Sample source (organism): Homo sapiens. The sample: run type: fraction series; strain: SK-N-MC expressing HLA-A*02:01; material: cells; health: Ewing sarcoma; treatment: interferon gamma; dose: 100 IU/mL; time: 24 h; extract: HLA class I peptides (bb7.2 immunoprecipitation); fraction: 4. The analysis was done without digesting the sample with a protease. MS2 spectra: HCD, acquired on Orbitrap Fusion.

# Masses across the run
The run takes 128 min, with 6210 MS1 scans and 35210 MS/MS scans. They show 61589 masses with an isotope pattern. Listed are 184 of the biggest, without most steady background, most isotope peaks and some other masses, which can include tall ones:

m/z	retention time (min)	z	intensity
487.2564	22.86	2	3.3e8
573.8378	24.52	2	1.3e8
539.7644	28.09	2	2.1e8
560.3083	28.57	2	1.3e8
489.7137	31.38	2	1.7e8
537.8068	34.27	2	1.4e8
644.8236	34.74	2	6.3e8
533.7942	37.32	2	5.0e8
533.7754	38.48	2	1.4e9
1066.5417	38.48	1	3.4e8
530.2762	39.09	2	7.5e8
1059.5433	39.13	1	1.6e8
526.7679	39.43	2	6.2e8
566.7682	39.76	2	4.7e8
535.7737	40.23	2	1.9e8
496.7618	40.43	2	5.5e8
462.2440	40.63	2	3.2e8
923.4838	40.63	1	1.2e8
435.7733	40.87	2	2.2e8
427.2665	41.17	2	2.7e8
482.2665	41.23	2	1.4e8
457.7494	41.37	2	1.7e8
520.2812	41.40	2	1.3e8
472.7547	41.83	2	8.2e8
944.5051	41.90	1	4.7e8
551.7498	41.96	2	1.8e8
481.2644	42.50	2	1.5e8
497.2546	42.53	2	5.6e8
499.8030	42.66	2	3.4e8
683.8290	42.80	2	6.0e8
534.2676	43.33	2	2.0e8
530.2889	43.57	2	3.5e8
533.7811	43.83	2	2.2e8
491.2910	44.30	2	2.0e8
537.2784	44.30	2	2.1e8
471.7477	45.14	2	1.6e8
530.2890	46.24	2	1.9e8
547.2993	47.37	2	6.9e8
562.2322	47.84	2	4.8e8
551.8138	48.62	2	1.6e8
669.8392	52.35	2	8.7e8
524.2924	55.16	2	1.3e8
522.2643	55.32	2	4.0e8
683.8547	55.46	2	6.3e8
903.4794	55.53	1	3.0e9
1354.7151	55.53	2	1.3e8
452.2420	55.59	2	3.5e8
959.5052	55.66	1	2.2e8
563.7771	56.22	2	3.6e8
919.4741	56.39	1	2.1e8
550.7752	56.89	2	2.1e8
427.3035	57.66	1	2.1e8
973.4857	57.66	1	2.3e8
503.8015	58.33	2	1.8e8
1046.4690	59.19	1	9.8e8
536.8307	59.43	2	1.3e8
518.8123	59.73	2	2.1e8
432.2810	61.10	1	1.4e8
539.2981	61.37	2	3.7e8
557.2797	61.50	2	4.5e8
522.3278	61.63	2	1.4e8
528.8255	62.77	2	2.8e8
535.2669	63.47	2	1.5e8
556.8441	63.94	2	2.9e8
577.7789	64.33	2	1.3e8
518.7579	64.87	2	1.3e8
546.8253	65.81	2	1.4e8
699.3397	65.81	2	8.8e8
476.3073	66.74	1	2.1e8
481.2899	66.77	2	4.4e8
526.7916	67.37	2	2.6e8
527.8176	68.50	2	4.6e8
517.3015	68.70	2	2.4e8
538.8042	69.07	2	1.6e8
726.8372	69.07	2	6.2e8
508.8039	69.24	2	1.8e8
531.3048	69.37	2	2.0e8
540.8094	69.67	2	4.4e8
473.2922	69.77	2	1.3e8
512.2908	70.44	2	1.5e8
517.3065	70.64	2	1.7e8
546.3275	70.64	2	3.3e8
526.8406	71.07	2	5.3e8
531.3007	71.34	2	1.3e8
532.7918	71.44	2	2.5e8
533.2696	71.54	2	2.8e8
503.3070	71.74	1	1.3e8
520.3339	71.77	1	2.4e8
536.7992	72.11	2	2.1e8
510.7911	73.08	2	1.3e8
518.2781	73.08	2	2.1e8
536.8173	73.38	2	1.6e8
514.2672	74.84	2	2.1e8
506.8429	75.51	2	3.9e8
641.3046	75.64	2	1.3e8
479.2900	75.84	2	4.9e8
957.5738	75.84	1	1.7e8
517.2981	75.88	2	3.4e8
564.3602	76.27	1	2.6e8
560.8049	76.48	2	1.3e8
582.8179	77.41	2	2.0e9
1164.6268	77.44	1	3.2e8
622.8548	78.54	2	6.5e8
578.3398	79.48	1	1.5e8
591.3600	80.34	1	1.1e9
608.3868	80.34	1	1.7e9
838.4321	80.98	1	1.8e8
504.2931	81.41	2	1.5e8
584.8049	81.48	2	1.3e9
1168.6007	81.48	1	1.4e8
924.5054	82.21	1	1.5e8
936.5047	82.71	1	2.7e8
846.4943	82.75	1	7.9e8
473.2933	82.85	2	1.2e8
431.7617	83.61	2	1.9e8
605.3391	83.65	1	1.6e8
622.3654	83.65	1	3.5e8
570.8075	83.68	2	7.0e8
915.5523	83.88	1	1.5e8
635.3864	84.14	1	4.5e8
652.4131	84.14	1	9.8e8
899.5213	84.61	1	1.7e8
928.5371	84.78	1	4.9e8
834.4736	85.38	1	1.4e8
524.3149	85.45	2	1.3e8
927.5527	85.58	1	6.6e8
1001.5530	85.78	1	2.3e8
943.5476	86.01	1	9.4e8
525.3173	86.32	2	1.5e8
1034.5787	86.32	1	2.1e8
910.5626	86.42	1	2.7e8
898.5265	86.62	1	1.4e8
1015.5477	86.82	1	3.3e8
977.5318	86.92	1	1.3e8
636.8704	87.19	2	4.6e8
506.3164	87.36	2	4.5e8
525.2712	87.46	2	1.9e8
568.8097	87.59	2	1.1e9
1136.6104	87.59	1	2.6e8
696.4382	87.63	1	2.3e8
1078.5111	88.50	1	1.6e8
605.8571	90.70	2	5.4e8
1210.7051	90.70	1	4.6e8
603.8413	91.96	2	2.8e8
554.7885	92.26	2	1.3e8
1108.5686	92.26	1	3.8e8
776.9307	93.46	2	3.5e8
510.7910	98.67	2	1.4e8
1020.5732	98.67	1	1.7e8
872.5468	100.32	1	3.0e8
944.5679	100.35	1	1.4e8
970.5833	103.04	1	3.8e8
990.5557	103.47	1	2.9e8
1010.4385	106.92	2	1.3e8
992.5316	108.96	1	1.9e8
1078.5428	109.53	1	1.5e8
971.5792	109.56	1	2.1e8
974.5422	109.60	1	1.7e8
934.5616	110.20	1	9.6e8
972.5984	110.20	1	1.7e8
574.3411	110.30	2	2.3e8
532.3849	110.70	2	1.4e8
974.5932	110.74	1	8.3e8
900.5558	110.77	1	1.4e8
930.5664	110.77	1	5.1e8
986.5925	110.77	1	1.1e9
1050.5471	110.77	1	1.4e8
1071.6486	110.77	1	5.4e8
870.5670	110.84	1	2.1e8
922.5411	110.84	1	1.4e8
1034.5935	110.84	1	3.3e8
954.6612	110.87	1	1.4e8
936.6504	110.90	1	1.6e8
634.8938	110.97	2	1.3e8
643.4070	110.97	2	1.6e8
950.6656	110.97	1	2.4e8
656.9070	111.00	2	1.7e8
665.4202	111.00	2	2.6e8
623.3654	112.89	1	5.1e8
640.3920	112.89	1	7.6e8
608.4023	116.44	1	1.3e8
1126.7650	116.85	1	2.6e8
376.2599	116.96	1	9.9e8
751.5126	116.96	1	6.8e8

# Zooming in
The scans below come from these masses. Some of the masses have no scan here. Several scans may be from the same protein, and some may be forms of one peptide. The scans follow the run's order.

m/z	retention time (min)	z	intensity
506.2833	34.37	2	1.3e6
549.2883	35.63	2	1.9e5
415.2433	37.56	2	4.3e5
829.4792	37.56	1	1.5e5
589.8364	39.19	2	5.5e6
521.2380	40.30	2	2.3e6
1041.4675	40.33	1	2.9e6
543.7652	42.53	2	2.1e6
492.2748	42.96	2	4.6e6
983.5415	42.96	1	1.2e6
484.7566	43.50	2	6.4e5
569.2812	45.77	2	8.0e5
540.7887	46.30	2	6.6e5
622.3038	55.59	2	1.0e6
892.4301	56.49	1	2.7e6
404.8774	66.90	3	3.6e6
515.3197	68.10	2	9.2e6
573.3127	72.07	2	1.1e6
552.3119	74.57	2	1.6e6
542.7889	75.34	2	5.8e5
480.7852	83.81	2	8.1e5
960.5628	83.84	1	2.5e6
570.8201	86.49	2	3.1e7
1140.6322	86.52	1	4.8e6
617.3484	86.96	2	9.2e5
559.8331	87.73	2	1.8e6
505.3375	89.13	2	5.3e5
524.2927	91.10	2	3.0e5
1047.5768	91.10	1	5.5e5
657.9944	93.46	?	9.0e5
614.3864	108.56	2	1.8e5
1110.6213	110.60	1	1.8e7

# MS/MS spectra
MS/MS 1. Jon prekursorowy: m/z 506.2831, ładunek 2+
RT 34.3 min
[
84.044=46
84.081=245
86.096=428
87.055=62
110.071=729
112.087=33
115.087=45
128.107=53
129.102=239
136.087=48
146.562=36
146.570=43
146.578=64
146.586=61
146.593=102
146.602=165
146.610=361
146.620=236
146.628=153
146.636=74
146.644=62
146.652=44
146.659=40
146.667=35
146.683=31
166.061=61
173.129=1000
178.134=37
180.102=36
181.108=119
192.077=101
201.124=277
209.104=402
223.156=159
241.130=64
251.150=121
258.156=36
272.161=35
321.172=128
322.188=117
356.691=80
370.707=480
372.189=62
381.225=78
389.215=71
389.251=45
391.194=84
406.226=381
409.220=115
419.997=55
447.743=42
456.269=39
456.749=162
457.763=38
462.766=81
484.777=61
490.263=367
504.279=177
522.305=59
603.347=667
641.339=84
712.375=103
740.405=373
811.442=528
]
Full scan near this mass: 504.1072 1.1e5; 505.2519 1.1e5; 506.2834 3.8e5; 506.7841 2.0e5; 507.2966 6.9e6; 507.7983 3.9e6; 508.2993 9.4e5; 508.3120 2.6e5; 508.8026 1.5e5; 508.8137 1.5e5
Peptide candidates: {"SIAHITRDV": 0.99}
Identified fragments: 86.10: immonium L/I, 110.07: immonium H, 112.09: immonium R-NH3, 173.13: a2, 181.11: AH-CO internal, 201.12: b2, 209.10: AH internal, 223.16: HI-CO internal, 251.15: HI internal, 258.16: TR internal, 272.16: b3, 322.19: IAH internal, 370.71: y6^2, 372.19: y3-NH3, 381.23: b7-H2O^2, 389.22: y3, 406.23: y7^2, 409.22: b4, 447.74: b8^2, 462.77: y8^2, 490.26: y4, 522.31: b5, 603.35: y5, 740.41: y6, 811.44: y7

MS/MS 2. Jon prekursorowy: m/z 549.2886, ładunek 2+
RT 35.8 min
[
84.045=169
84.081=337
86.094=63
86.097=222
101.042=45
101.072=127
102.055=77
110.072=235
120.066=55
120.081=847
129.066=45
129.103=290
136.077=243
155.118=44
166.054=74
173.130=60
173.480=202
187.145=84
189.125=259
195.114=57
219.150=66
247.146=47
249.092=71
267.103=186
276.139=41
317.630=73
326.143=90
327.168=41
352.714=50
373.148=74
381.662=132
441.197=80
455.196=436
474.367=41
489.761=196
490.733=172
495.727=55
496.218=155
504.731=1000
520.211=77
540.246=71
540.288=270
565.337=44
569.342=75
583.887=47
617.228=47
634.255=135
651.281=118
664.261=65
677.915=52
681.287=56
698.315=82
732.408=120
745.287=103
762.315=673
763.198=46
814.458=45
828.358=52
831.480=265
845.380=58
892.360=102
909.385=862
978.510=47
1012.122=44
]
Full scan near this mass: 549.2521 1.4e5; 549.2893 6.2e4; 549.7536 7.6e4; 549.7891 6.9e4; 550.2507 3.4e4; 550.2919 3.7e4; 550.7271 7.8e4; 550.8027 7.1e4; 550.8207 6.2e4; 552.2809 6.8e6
Peptide candidates: {"KLAQQYVM[Oxidation]T": 0.98}
Identified fragments: 84.05: immonium Q-NH3, 84.08: immonium K-NH3, 86.10: immonium L/I, 101.07: immonium Q, 102.06: y1-H2O, 120.07: y1, 136.08: immonium Y, 249.09: y2-H2O, 267.10: y2, 489.76: b8^2, 540.29: prec-H2O^2, 569.34: b5, 732.41: b6, 814.46: b7-NH3, 831.48: b7, 978.51: b8

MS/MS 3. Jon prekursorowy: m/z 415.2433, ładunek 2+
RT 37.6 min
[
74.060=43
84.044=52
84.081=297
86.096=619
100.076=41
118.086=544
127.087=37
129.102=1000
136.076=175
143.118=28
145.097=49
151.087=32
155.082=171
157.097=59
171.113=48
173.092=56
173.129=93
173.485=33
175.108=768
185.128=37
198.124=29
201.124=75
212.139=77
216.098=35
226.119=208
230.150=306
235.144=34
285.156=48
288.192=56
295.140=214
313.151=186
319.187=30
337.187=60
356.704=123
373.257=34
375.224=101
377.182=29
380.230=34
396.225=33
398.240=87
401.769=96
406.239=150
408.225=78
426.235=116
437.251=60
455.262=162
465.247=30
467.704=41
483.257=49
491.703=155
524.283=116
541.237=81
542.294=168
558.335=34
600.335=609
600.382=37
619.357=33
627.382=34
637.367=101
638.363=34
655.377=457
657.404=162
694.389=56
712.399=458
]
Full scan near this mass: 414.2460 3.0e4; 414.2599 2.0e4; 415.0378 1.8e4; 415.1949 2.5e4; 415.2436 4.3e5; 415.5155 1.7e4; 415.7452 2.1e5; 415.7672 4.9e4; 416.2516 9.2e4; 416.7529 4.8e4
Peptide candidates: {"KTPGASLGV": 0.99}
Identified fragments: 74.06: immonium T, 84.08: immonium K-NH3, 86.10: immonium L/I, 100.08: y1-H2O, 118.09: y1, 127.09: PG-CO internal, 143.12: LG-CO internal, 155.08: PG internal, 157.10: y2-H2O, 171.11: LG internal, 173.13: SL-CO internal, 175.11: y2, 201.12: SL internal, 212.14: b2-H2O, 216.10: GAS internal, 226.12: PGA internal, 230.15: b2, 288.19: y3, 313.15: PGAS internal, 319.19: b7-H2O^2, 356.70: b8^2, 375.22: y4, 406.24: prec-H2O^2, 426.24: PGASL internal, 437.25: b5-H2O, 455.26: b5, 483.26: PGASLG internal, 524.28: b6-H2O, 542.29: b6, 600.34: y7, 627.38: a7, 637.37: b7-H2O, 655.38: b7, 694.39: b8-H2O, 712.40: b8

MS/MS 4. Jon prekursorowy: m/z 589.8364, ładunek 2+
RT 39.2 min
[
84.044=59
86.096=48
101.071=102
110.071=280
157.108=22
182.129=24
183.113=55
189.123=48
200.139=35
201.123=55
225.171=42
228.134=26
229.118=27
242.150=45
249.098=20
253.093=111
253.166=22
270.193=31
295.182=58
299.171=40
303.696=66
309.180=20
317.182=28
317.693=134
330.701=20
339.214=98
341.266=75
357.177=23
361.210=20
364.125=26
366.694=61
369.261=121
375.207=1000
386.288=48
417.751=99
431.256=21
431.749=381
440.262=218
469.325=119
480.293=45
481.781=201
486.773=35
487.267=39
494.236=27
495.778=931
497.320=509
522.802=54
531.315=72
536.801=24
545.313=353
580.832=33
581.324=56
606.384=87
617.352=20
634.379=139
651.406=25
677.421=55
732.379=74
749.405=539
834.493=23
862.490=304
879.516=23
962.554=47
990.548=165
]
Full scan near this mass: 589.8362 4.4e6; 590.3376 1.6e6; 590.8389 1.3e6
Peptide candidates: {"RLVQHDLQVA": 0.99}
Identified fragments: 84.04: immonium Q-NH3, 86.10: immonium L/I, 101.07: immonium Q, 110.07: immonium H, 189.12: y2, 200.14: VQ-CO internal, 201.12: DL-CO internal, 228.13: VQ internal, 229.12: DL internal, 242.15: LQ internal, 253.09: HD internal, 253.17: b2-NH3, 270.19: b2, 299.17: y3-H2O, 309.18: b5-NH3^2, 317.18: y3, 317.69: b5^2, 341.27: a3, 357.18: DLQ internal, 366.69: b6-NH3^2, 369.26: b3, 375.21: b6^2, 431.75: b7^2, 469.33: a4, 480.29: b4-NH3, 486.77: b8-H2O^2, 487.27: b8-NH3^2, 494.24: QHDL internal, 495.78: b8^2, 497.32: b4, 536.80: b9-NH3^2, 545.31: b9^2, 580.83: prec-H2O^2, 581.32: prec-NH3^2, 606.38: a5, 617.35: b5-NH3, 634.38: b5, 732.38: b6-NH3, 749.41: b6, 834.49: a7, 862.49: b7, 962.55: a8, 990.55: b8

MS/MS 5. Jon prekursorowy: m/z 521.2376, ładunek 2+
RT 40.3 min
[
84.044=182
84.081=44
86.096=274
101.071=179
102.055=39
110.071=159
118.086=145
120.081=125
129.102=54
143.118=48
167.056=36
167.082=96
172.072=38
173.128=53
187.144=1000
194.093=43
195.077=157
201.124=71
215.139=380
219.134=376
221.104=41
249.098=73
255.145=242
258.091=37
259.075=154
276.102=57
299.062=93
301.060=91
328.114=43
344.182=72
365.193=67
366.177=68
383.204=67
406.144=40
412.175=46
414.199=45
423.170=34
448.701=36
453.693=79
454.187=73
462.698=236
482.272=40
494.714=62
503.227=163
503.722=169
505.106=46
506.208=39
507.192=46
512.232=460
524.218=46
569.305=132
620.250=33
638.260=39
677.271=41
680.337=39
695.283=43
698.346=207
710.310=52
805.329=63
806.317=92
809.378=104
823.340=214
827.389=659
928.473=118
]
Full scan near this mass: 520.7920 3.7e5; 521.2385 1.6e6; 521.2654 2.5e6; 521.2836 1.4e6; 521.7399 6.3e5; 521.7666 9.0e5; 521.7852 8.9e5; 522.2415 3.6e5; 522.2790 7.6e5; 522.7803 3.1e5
Peptide candidates: {"QM[Oxidation]FTNGQTV": 0.99}
Identified fragments: 84.04: immonium Q-NH3, 101.07: a1, 118.09: y1, 120.08: immonium F, 201.12: y2-H2O, 219.13: y2, 258.09: b2-H2O, 259.08: b2-NH3, 276.10: b2, 406.14: b3-NH3, 423.17: b3, 506.21: b4-H2O, 507.19: b4-NH3, 512.23: prec-H2O^2, 524.22: b4, 620.25: b5-H2O, 638.26: b5, 677.27: b6-H2O, 695.28: b6, 805.33: b7-H2O, 806.32: b7-NH3, 823.34: b7
Apparently also in the isolation window: TLEESVQHV/2 at m/z 521.26, with 215.14: b2, 255.15: y2, 344.18: b3, 383.20: y3, 482.27: y4, 569.31: y5, 698.35: y6, 827.39: y7

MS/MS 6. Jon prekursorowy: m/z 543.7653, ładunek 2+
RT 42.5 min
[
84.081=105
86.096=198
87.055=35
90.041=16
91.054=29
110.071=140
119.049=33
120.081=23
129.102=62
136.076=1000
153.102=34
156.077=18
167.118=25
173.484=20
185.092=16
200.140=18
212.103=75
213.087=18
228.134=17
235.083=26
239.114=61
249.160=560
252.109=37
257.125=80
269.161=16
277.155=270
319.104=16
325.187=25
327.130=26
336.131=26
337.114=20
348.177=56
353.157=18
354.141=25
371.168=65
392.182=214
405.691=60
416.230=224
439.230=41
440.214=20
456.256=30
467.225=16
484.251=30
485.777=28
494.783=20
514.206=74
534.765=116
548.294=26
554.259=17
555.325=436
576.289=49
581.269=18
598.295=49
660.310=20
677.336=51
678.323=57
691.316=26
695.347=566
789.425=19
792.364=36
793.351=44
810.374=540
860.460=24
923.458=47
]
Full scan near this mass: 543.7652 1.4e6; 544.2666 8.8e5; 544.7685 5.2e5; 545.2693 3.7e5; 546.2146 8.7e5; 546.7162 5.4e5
Peptide candidates: {"YLDPNLNHT": 0.99}
Identified fragments: 86.10: immonium L/I, 87.06: immonium N, 110.07: immonium H, 136.08: immonium Y, 185.09: DP-CO internal, 200.14: NL-CO internal, 212.10: PN internal, 213.09: DP internal, 228.13: NL internal, 239.11: y2-H2O, 249.16: a2, 252.11: NH internal, 257.13: y2, 277.16: b2, 325.19: PNL internal, 327.13: DPN internal, 348.18: y6^2, 353.16: y3-H2O, 354.14: y3-NH3, 371.17: y3, 392.18: b3, 405.69: y7^2, 439.23: PNLN internal, 440.21: LDPN internal, 467.23: y4-NH3, 484.25: y4, 534.77: prec-H2O^2, 576.29: PNLNH internal, 581.27: y5-NH3, 598.30: y5, 677.34: y6-H2O, 678.32: y6-NH3, 695.35: y6, 792.36: y7-H2O, 793.35: y7-NH3, 810.37: y7, 923.46: y8

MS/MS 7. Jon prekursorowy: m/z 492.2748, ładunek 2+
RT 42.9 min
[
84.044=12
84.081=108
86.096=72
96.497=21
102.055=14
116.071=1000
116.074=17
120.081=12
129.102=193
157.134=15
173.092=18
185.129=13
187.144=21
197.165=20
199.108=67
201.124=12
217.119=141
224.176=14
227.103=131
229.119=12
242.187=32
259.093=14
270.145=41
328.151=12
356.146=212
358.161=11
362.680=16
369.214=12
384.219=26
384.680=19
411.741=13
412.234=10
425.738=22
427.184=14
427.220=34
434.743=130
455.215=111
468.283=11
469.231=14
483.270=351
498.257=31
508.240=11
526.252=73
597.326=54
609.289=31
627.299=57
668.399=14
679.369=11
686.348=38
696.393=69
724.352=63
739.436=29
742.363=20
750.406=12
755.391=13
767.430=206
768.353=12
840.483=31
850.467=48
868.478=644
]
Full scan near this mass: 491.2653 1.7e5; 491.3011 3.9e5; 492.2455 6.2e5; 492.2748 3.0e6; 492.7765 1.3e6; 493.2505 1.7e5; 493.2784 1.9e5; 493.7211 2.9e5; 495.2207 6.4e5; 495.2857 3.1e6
Peptide candidates: {"KLPEEVATP": 0.99}
Identified fragments: 84.04: immonium E-H2O, 84.08: immonium K-NH3, 86.10: immonium L/I, 102.06: immonium E, 116.07: y1, 173.09: AT internal, 199.11: y2-H2O, 201.12: EV-CO internal, 217.12: y2, 224.18: b2-H2O, 227.10: PE internal, 229.12: EV internal, 242.19: b2, 259.09: EE internal, 270.15: y3-H2O, 356.15: PEE internal, 358.16: EEV internal, 369.21: y4-H2O, 384.22: b7^2, 425.74: b8-H2O^2, 434.74: b8^2, 455.22: PEEV internal, 468.28: b4, 469.23: LPEE internal, 483.27: prec-H2O^2, 498.26: y5-H2O, 526.25: PEEVA internal, 597.33: b5, 627.30: y6-H2O, 668.40: a6, 679.37: b6-NH3, 696.39: b6, 724.35: y7-H2O, 739.44: a7, 742.36: y7, 750.41: b7-NH3, 767.43: b7, 840.48: a8, 850.47: b8-H2O, 868.48: b8

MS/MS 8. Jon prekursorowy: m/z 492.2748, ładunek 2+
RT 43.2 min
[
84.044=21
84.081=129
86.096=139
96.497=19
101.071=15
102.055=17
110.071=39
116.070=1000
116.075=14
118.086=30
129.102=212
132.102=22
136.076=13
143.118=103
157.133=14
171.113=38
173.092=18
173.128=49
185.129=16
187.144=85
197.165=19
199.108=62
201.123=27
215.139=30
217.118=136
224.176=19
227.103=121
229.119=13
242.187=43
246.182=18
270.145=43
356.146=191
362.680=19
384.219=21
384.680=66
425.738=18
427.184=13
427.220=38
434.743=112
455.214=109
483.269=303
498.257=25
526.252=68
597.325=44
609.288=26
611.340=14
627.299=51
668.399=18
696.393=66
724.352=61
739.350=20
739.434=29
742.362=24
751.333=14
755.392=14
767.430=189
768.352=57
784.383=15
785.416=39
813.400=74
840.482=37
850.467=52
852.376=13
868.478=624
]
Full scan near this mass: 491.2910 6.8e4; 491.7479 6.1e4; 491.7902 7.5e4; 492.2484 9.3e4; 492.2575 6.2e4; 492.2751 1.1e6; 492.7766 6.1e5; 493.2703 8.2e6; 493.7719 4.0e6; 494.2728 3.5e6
Same precursor as scan 7 and at about the same time. Recurring here: scan 7's b6, b7, b7^2, b8, b8^2, y1, y2 and y7.
Peptide candidates: {"KLPEEVATP": 0.99}
Identified fragments: 84.04: immonium E-H2O, 84.08: immonium K-NH3, 86.10: immonium L/I, 102.06: immonium E, 116.07: y1, 143.12: VA-CO internal, 171.11: VA internal, 173.09: AT internal, 199.11: y2-H2O, 201.12: EV-CO internal, 217.12: y2, 224.18: b2-H2O, 227.10: PE internal, 229.12: EV internal, 242.19: b2, 270.15: y3-H2O, 356.15: PEE internal, 384.22: b7^2, 425.74: b8-H2O^2, 434.74: b8^2, 455.21: PEEV internal, 483.27: prec-H2O^2, 498.26: y5-H2O, 526.25: PEEVA internal, 597.33: b5, 627.30: y6-H2O, 668.40: a6, 696.39: b6, 724.35: y7-H2O, 739.43: a7, 742.36: y7, 767.43: b7, 840.48: a8, 850.47: b8-H2O, 868.48: b8

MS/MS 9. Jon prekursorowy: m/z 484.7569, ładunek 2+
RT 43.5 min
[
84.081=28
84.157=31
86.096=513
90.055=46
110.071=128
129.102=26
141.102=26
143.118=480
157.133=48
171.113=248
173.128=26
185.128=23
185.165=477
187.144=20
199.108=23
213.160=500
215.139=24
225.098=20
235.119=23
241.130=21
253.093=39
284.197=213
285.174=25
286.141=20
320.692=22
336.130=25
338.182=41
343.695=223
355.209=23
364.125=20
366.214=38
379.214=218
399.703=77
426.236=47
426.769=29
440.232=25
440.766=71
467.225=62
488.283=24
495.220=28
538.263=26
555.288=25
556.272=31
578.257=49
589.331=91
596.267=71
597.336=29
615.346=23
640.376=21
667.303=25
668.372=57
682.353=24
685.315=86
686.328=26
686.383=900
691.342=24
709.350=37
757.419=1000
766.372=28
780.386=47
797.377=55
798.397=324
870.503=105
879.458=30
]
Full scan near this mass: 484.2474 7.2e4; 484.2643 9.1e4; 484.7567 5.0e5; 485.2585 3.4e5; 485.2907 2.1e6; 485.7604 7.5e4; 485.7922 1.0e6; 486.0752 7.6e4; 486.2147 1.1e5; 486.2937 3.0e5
Peptide candidates: {"AVLEDHTLA": 0.98}
Identified fragments: 86.10: immonium L/I, 90.06: y1, 110.07: immonium H, 143.12: a2, 171.11: b2, 185.13: y2-H2O, 284.20: b3, 399.70: y7^2, 440.23: b8^2, 467.23: DHTL internal, 495.22: LEDH internal, 538.26: y5-H2O, 556.27: y5, 667.30: y6-H2O, 685.32: y6, 766.37: b7, 780.39: y7-H2O, 798.40: y7, 879.46: b8
Apparently also in the isolation window: VLAPTRELA/2 at m/z 485.29, with 213.16: b2, 488.28: y4, 589.33: y5, 686.38: y6, 757.42: y7, 870.50: y8

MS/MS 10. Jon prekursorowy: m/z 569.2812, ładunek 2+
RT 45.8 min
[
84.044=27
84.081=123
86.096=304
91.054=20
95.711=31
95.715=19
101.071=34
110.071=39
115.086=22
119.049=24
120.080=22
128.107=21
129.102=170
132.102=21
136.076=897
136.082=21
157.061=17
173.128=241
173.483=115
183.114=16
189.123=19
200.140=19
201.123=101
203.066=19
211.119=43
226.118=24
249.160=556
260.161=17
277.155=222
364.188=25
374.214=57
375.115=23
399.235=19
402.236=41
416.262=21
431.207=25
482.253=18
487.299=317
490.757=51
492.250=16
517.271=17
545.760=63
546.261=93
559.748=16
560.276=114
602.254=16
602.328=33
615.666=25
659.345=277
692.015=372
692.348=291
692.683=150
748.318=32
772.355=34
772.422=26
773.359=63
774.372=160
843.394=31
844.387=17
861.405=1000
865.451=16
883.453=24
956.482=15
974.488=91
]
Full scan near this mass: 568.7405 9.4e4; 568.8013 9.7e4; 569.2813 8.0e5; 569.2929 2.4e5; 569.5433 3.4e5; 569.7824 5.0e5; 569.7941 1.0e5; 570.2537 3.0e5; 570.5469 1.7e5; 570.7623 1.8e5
Peptide candidates: {"YLSDGDARAGL": 0.99}
Identified fragments: 86.10: immonium L/I, 132.10: y1, 136.08: immonium Y, 173.13: LS-CO internal, 183.11: LS-H2O internal, 189.12: y2, 201.12: LS internal, 203.07: SD internal, 249.16: a2, 260.16: y3, 277.16: b2, 364.19: b3, 375.12: SDGD internal, 399.24: y4-NH3, 416.26: y4, 431.21: y9^2, 487.30: y5, 560.28: prec-H2O^2, 602.33: y6, 659.35: y7, 774.37: y8, 843.39: y9-H2O, 844.39: y9-NH3, 861.41: y9, 956.48: y10-H2O, 974.49: y10

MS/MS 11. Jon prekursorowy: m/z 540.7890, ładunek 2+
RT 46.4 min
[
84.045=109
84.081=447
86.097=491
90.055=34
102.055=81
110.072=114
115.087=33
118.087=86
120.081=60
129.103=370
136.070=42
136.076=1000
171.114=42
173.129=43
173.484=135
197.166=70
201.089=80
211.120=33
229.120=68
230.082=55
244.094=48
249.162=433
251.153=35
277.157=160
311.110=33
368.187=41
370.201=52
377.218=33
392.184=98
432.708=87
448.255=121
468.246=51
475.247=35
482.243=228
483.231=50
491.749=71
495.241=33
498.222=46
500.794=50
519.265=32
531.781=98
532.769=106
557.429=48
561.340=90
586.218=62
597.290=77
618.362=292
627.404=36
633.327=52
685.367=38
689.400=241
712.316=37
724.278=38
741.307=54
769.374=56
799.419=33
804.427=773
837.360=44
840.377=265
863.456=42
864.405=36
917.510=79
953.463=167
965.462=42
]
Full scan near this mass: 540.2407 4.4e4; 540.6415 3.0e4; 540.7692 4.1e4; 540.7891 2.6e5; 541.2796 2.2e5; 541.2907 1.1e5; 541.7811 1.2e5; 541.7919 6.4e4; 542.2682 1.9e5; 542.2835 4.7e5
Peptide candidates: {"YLDAGLARTT": 0.99}
Identified fragments: 86.10: immonium L/I, 102.06: y1-H2O, 136.08: immonium Y, 171.11: GL internal, 229.12: LD internal, 244.09: DAG internal, 249.16: a2, 277.16: b2, 377.22: y3, 392.18: b3, 448.26: y4, 561.34: y5, 618.36: y6, 633.33: b6, 689.40: y7, 804.43: y8, 917.51: y9

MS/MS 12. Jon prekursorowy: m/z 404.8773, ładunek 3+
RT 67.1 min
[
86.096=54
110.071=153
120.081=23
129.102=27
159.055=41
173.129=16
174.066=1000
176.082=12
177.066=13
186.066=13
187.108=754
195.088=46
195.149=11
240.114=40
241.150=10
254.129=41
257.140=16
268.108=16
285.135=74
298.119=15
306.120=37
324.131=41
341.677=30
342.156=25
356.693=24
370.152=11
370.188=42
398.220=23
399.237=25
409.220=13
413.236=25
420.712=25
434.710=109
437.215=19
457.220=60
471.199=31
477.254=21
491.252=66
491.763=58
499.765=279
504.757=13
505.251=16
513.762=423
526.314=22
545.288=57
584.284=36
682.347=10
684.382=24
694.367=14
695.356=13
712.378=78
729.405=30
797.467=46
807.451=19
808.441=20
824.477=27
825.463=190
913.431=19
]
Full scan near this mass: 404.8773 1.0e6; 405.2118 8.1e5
Peptide candidates: no confident match

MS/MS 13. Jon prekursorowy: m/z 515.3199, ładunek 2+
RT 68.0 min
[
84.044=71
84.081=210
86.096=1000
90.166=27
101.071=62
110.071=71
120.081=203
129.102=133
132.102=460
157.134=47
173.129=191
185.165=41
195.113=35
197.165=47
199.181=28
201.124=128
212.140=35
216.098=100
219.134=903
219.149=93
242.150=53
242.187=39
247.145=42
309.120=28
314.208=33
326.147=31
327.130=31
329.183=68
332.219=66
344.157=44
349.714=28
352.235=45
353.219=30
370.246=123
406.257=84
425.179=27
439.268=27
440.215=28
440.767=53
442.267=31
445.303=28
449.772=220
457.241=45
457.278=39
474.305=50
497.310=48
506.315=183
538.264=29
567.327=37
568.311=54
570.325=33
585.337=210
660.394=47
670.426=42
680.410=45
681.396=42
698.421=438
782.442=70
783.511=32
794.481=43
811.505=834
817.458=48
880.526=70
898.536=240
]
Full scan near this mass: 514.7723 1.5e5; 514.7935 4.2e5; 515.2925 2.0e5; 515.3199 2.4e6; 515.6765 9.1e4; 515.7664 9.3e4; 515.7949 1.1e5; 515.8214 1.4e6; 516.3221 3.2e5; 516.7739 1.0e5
Peptide candidates: {"KLQSQLLSI": 0.60, "KLQSQLLSL": 0.40}
The I/L forms fit the peaks equally well.
Identified fragments under the best match: 84.04: immonium Q-NH3, 84.08: immonium K-NH3, 86.10: immonium L/I, 101.07: immonium Q, 132.10: y1, 201.12: y2-H2O, 216.10: QS internal, 219.13: y2, 242.15: LQ internal, 242.19: b2, 314.21: y3-H2O, 326.15: QSQ-H2O internal, 329.18: LQS internal, 332.22: y3, 344.16: QSQ internal, 349.71: b6^2, 352.24: b3-H2O, 353.22: b3-NH3, 370.25: b3, 406.26: b7^2, 439.27: b4-H2O, 440.77: b8-H2O^2, 442.27: SQLL internal, 445.30: y4, 449.77: b8^2, 457.24: LQSQ internal, 457.28: b4, 506.32: prec-H2O^2, 567.33: b5-H2O, 568.31: b5-NH3, 585.34: b5, 660.39: y6, 670.43: a6, 680.41: b6-H2O, 681.40: b6-NH3, 698.42: b6, 783.51: a7, 794.48: b7-NH3, 811.51: b7, 880.53: b8-H2O, 898.54: b8

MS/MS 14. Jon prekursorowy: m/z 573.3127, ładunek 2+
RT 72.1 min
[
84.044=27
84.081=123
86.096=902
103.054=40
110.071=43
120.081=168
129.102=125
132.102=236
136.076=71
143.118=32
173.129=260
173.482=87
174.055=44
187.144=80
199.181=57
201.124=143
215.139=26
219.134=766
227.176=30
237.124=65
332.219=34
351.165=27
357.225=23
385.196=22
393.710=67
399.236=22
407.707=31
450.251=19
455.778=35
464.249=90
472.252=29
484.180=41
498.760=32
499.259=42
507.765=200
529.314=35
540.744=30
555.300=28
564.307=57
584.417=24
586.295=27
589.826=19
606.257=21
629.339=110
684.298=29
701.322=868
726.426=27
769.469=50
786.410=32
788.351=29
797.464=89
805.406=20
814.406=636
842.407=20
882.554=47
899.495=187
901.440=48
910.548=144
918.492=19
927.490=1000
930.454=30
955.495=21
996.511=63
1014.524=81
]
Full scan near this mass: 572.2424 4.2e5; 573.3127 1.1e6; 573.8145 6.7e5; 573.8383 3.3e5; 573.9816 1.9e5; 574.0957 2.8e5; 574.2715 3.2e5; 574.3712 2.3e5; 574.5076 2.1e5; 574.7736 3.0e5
Peptide candidates: {"SLRDNDLISL": 0.99}
Identified fragments: 86.10: immonium L/I, 132.10: y1, 173.13: a2, 199.18: LI-CO internal, 201.12: b2, 219.13: y2, 227.18: LI internal, 332.22: y3, 351.17: b6^2, 357.23: b3, 407.71: b7^2, 464.25: b8^2, 472.25: b4, 498.76: b9-H2O^2, 507.77: b9^2, 564.31: prec-H2O^2, 586.30: b5, 684.30: b6-NH3, 701.32: b6, 786.41: a7, 814.41: b7, 899.50: a8, 927.49: b8, 996.51: b9-H2O, 1014.52: b9

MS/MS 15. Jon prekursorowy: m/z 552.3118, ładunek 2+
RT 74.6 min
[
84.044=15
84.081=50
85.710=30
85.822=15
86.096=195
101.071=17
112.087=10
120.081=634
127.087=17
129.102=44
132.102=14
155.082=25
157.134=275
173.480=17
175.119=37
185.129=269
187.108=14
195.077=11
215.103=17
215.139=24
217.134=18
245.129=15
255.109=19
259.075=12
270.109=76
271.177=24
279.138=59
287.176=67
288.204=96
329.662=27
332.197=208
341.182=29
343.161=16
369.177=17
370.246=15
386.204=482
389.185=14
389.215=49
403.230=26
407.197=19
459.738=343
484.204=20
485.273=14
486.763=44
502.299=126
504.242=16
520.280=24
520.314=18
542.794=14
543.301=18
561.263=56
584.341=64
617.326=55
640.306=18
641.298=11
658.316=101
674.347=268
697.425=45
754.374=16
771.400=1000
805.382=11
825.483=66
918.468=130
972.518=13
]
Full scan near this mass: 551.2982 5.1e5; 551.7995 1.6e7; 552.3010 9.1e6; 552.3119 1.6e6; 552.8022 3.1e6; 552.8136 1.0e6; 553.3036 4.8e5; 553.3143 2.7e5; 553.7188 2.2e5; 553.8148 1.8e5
Peptide candidates: {"KIQDVLQM[Oxidation]L": 0.90}
Identified fragments: 84.04: immonium Q-NH3, 84.08: immonium K-NH3, 86.10: immonium L/I, 101.07: immonium Q, 132.10: y1, 215.14: y2-CH4SO, 279.14: y2, 370.25: b3, 389.19: y3-H2O, 407.20: y3, 485.27: b4, 486.76: b8^2, 520.28: y4, 520.31: prec-CH4SO^2, 543.30: prec-H2O^2, 584.34: b5, 697.43: b6, 825.48: b7, 972.52: b8
Apparently also in the isolation window: ALFPGDVDRL/2 at m/z 551.80, with 185.13: b2, 288.20: y2, 332.20: b3, 403.23: y3, 502.30: y4, 617.33: y5, 674.35: y6, 771.40: y7, 918.47: y8

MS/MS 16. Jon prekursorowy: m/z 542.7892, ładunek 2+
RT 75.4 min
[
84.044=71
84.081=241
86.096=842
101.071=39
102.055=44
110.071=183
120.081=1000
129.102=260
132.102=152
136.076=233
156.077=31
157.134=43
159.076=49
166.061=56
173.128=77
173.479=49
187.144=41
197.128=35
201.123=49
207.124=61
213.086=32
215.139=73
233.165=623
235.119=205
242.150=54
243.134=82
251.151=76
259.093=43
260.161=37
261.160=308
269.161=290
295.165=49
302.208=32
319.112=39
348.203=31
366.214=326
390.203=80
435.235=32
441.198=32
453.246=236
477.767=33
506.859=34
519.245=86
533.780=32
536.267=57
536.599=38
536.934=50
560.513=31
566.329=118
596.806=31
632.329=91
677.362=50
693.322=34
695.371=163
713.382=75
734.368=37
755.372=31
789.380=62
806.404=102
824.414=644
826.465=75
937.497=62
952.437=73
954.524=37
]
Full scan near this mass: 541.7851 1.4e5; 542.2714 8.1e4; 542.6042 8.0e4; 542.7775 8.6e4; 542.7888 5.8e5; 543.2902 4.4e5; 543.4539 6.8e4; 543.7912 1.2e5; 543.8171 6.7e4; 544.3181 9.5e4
Peptide candidates: {"FLEEISPHL": 0.99}
Identified fragments: 84.04: immonium E-H2O, 86.10: immonium L/I, 102.06: immonium E, 110.07: immonium H, 120.08: immonium F, 132.10: y1, 173.13: IS-CO internal, 201.12: IS internal, 207.12: PH-CO internal, 215.14: LE-CO internal, 233.17: a2, 235.12: PH internal, 243.13: LE internal, 251.15: y2-H2O, 259.09: EE internal, 261.16: b2, 269.16: y2, 348.20: y3-H2O, 366.21: y3, 390.20: b3, 435.24: y4-H2O, 453.25: y4, 519.25: b4, 533.78: prec-H2O^2, 566.33: y5, 632.33: b5, 677.36: y6-H2O, 695.37: y6, 806.40: y7-H2O, 824.41: y7, 937.50: y8

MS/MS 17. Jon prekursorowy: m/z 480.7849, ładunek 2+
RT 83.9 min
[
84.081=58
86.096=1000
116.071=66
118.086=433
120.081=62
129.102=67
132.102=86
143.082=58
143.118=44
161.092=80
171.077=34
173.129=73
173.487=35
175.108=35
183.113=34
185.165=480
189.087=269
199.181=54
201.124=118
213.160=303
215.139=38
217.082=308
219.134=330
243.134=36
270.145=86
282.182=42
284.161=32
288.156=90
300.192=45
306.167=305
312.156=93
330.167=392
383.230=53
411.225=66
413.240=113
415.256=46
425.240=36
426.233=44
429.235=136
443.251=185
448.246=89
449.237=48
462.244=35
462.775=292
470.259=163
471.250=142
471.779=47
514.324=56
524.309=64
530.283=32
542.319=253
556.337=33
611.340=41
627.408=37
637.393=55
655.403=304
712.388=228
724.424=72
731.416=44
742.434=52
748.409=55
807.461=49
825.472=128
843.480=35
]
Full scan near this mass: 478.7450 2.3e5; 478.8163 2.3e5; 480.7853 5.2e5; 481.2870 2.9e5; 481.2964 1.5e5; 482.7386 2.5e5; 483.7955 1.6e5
Peptide candidates: {"VISELISTV": 0.99}
Identified fragments: 86.10: immonium L/I, 118.09: y1, 161.09: ST-CO internal, 171.08: ST-H2O internal, 185.17: a2, 189.09: ST internal, 201.12: y2-H2O, 213.16: b2, 215.14: EL-CO internal, 217.08: SE internal, 219.13: y2, 243.13: EL internal, 282.18: b3-H2O, 288.16: y3-H2O, 300.19: b3, 306.17: y3, 312.16: ISE-H2O internal, 330.17: ISE internal, 411.23: b4-H2O, 415.26: LIST internal, 429.24: b4, 443.25: ISEL internal, 471.78: prec-H2O^2, 514.32: y5-H2O, 524.31: b5-H2O, 542.32: b5, 627.41: a6, 637.39: b6-H2O, 655.40: b6, 724.42: b7-H2O, 742.43: b7, 748.41: y7, 825.47: b8-H2O, 843.48: b8

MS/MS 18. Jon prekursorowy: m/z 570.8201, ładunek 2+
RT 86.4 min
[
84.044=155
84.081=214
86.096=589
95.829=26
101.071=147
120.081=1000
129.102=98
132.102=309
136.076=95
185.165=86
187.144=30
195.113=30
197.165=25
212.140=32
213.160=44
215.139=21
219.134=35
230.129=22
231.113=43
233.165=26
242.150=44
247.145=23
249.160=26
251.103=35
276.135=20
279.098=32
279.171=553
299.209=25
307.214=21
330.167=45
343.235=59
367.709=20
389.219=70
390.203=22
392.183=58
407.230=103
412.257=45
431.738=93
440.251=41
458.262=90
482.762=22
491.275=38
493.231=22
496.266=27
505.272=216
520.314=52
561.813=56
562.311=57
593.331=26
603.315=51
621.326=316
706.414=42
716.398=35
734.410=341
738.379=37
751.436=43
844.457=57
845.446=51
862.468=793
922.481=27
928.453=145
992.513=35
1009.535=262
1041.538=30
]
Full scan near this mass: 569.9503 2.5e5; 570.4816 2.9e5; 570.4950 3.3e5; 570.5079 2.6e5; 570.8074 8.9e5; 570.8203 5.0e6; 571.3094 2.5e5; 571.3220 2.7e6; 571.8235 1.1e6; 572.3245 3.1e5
Peptide candidates: {"KTIDYIQFL": 0.99}
Identified fragments: 84.04: immonium Q-NH3, 84.08: immonium K-NH3, 86.10: immonium L/I, 101.07: immonium Q, 120.08: immonium F, 132.10: y1, 136.08: immonium Y, 187.14: TI-CO internal, 212.14: b2-H2O, 215.14: TI internal, 242.15: IQ internal, 251.10: DY-CO internal, 276.14: QF internal, 279.10: DY internal, 279.17: y2, 330.17: TID internal, 343.24: b3, 367.71: b6^2, 389.22: y3-H2O, 390.20: y3-NH3, 392.18: IDY internal, 407.23: y3, 431.74: b7^2, 440.25: b4-H2O, 458.26: b4, 493.23: TIDY internal, 496.27: b8-H2O^2, 505.27: b8^2, 520.31: y4, 561.81: prec-H2O^2, 562.31: prec-NH3^2, 593.33: a5, 603.32: b5-H2O, 621.33: b5, 706.41: a6, 716.40: b6-H2O, 734.41: b6, 844.46: b7-H2O, 845.45: b7-NH3, 862.47: b7, 992.51: b8-NH3, 1009.54: b8

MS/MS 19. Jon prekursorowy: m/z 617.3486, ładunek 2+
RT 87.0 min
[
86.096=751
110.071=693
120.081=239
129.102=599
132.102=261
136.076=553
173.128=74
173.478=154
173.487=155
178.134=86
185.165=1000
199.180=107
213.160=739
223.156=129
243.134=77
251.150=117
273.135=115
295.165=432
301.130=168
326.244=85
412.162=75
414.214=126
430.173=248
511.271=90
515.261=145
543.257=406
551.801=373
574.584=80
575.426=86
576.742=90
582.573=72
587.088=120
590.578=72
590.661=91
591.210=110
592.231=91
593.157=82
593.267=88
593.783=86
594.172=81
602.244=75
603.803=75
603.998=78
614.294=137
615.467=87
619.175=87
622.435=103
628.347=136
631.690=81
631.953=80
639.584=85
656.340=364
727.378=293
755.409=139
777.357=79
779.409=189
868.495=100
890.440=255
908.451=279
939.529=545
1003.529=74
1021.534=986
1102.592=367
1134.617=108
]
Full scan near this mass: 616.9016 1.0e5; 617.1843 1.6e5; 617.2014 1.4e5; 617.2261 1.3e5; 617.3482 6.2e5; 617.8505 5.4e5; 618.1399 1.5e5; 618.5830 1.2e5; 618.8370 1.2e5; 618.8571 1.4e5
Peptide candidates: {"VLLEYHIAYL": 0.99}
Identified fragments: 86.10: immonium L/I, 110.07: immonium H, 132.10: y1, 136.08: immonium Y, 185.17: a2, 213.16: b2, 223.16: HI-CO internal, 243.13: LE internal, 251.15: HI internal, 273.14: YH-CO internal, 295.17: y2, 301.13: YH internal, 326.24: b3, 412.16: EYH-H2O internal, 414.21: YHI internal, 430.17: EYH internal, 511.27: y8^2, 543.26: LEYH internal, 551.80: b9^2, 755.41: b6, 779.41: y6, 868.50: b7, 890.44: y7-H2O, 908.45: y7, 939.53: b8, 1003.53: y8-H2O, 1021.53: y8, 1102.59: b9, 1134.62: y9

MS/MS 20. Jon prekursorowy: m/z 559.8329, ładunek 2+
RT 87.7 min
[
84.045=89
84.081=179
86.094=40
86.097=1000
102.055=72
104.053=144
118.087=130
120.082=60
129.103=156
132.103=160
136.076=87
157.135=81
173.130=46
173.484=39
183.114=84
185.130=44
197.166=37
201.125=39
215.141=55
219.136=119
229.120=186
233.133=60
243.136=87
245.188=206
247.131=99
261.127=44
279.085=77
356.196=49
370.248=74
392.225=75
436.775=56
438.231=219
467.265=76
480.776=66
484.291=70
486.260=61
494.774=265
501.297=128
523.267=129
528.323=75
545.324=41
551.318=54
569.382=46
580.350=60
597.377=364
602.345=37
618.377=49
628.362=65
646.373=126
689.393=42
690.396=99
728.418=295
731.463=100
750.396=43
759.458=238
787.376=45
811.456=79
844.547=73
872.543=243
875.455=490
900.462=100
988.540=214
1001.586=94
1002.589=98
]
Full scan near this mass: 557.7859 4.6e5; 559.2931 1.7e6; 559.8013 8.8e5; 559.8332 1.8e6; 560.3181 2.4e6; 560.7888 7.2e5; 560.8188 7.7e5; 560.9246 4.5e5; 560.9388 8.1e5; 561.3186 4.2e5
Peptide candidates: {"RIFQTLLEV": 0.55, "RKYPTLLEV": 0.40}
Different peptides fit this precursor.
Identified fragments under the best match: 84.05: immonium E-H2O, 86.10: immonium L/I, 102.06: immonium E, 118.09: y1, 120.08: immonium F, 229.12: y2-H2O, 247.13: y2, 436.78: b7^2, 501.30: b8^2, 545.32: b4, 551.32: prec-NH3^2, 618.38: a5, 628.36: b5-H2O, 646.37: b5, 731.46: a6, 759.46: b6, 844.55: a7, 872.54: b7, 1001.59: b8, 1002.59: b8 M+1
Apparently also in the isolation window: KLQNIMM[Oxidation]LL/2 at m/z 560.32, with 132.10: y1, 245.19: y2, 370.25: b3, 392.23: y3, 484.29: b4, 523.27: y4, 597.38: b5, 728.42: b6, 750.40: y6, 875.46: b7, 988.54: b8

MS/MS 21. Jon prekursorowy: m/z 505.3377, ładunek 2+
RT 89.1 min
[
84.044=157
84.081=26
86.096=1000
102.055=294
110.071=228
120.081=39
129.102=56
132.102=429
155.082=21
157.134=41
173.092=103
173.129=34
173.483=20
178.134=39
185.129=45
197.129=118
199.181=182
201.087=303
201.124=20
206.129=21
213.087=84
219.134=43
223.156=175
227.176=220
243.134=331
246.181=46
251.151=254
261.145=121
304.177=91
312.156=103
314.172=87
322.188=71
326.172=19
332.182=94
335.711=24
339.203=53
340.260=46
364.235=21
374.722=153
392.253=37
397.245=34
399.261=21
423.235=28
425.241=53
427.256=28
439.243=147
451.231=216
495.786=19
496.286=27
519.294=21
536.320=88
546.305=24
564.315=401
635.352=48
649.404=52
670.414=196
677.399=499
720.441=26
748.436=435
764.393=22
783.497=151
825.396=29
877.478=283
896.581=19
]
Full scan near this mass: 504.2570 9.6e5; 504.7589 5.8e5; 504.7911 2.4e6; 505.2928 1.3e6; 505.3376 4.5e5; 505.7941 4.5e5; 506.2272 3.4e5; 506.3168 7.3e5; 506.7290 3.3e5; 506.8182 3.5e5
Peptide candidates: {"LLLPDVIKV": 0.98}
Identified fragments: 84.08: immonium K-NH3, 86.10: immonium L/I, 199.18: a2, 227.18: b2, 246.18: y2, 312.16: PDV internal, 326.17: LPD internal, 335.71: y6^2, 340.26: b3, 392.25: y7^2, 425.24: LPDV internal, 670.41: y6, 783.50: y7, 896.58: y8
Apparently also in the isolation window: HLAELIAEL/2 at m/z 504.79, with 132.10: y1, 251.15: b2, 261.15: y2, 322.19: b3, 332.18: y3, 451.23: b4, 564.32: b5, 677.40: b6, 748.44: b7, 877.48: b8

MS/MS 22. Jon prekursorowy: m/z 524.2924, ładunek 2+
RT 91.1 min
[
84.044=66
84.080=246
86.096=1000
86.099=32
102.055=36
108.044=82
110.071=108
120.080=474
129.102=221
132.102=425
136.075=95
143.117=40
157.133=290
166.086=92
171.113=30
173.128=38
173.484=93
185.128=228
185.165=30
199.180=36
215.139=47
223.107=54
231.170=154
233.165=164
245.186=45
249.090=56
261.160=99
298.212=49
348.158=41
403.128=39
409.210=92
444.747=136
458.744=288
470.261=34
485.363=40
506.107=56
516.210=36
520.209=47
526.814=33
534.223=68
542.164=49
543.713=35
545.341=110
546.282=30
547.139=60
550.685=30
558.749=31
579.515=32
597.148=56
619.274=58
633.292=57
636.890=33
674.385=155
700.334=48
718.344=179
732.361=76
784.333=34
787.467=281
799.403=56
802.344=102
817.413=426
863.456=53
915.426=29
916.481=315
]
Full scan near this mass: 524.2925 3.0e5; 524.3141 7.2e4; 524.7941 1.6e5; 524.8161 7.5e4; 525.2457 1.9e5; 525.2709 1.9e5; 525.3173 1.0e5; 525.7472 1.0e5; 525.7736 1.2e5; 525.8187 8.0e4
Peptide candidates: {"ALLGDTM[Oxidation]VVL": 0.99}
Identified fragments: 86.10: immonium L/I, 132.10: y1, 143.12: LG-CO internal, 157.13: a2, 171.11: LG internal, 185.13: b2, 231.17: y2, 249.09: TM[Oxidation] internal, 298.21: b3, 348.16: TM[Oxidation]V internal, 470.26: b5, 700.33: b7-H2O, 718.34: b7, 732.36: y7-H2O, 799.40: b8-H2O, 817.41: b8, 863.46: y8, 916.48: b9

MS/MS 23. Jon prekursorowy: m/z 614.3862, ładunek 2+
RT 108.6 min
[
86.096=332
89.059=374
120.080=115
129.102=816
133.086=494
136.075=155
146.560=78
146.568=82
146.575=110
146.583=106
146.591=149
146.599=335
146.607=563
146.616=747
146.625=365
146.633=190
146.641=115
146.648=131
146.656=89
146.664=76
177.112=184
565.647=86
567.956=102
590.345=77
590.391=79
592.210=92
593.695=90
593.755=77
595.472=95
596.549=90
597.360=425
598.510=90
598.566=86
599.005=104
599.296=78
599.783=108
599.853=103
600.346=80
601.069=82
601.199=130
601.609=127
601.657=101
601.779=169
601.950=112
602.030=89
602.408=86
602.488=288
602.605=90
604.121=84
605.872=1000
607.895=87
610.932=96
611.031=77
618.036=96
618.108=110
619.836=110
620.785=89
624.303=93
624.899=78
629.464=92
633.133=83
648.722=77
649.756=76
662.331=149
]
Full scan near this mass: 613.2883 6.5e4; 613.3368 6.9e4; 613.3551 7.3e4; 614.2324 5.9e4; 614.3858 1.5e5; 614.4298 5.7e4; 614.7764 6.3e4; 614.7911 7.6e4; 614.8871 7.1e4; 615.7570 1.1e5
Peptide candidates: not identified

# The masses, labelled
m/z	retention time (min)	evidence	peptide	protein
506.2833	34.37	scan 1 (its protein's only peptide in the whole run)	SIAHITRDV	MT-CYB (rests on one peptide)
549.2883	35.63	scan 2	KLAQQYVM[Oxidation]T	PTK2
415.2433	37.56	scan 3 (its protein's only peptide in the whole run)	KTPGASLGV	GRIP1 (rests on one peptide)
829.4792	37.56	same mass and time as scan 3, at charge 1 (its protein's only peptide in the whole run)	KTPGASLGV	GRIP1 (rests on one peptide)
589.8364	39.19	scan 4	RLVQHDLQVA	CCDC50
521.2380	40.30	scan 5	QM[Oxidation]FTNGQTV	POLR1A
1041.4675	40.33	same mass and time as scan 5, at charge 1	QM[Oxidation]FTNGQTV	POLR1A
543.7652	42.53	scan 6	YLDPNLNHT	PTK2
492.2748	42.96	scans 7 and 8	KLPEEVATP	POLR1A
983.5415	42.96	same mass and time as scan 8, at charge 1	KLPEEVATP	POLR1A
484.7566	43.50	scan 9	AVLEDHTLA	CCDC50
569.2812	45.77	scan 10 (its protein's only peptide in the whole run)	YLSDGDARAGL	WRNIP1 (rests on one peptide)
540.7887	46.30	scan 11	YLDAGLARTT	RPL5
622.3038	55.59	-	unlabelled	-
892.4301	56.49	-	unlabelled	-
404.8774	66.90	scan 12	unlabelled	-
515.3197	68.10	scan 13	KLQSQLLSI (I or L uncertain)	DNM1 (or a close relative)
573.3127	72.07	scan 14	SLRDNDLISL	RSU1
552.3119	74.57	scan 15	KIQDVLQM[Oxidation]L	EXOC4
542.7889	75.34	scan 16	FLEEISPHL	MEGF8
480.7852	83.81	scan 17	VISELISTV	DNM1
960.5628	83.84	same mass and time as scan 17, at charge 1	VISELISTV	DNM1
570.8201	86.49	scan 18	KTIDYIQFL	MLX
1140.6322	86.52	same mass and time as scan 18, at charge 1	KTIDYIQFL	MLX
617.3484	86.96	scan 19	VLLEYHIAYL	FXR1
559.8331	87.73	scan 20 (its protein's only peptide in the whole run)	RIFQTLLEV (uncertain)	DENND11, if the peptide is right (rests on one peptide)
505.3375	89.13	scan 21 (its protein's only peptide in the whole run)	LLLPDVIKV	TBC1D9 (rests on one peptide)
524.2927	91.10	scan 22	ALLGDTM[Oxidation]VVL	MEGF8
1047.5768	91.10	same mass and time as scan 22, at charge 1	ALLGDTM[Oxidation]VVL	MEGF8
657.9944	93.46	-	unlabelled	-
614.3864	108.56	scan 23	unlabelled	-
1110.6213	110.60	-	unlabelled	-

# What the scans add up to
- Scans 2 and 6: 2 peptides of Focal adhesion kinase 1 (PTK2, Q05397). These scans cover residues 5-13 and 1002-1010 of its 1052 residues.
- Scans 4 and 9: 2 peptides of Coiled-coil domain-containing protein 50 (CCDC50, Q8IVM0). These scans cover residues 22-30 and 50-59 of its 306 residues.
- Scans 5, 7 and 8: 2 peptides of DNA-directed RNA polymerase I subunit RPA1 (POLR1A, O95602). These scans cover residues 318-326 and 350-358 of its 1720 residues.
- Scans 13 and 17: 2 peptides of Dynamin-1 (DNM1, Q05193). These scans cover residues 299-307 and 431-439 of its 864 residues. 1 of the peptides could also come from a close relative.
- Scans 16 and 22: 2 peptides of Multiple epidermal growth factor-like domains protein 8 (MEGF8, Q7Z7M0). These scans cover residues 1771-1779 and 1791-1800 of its 2845 residues.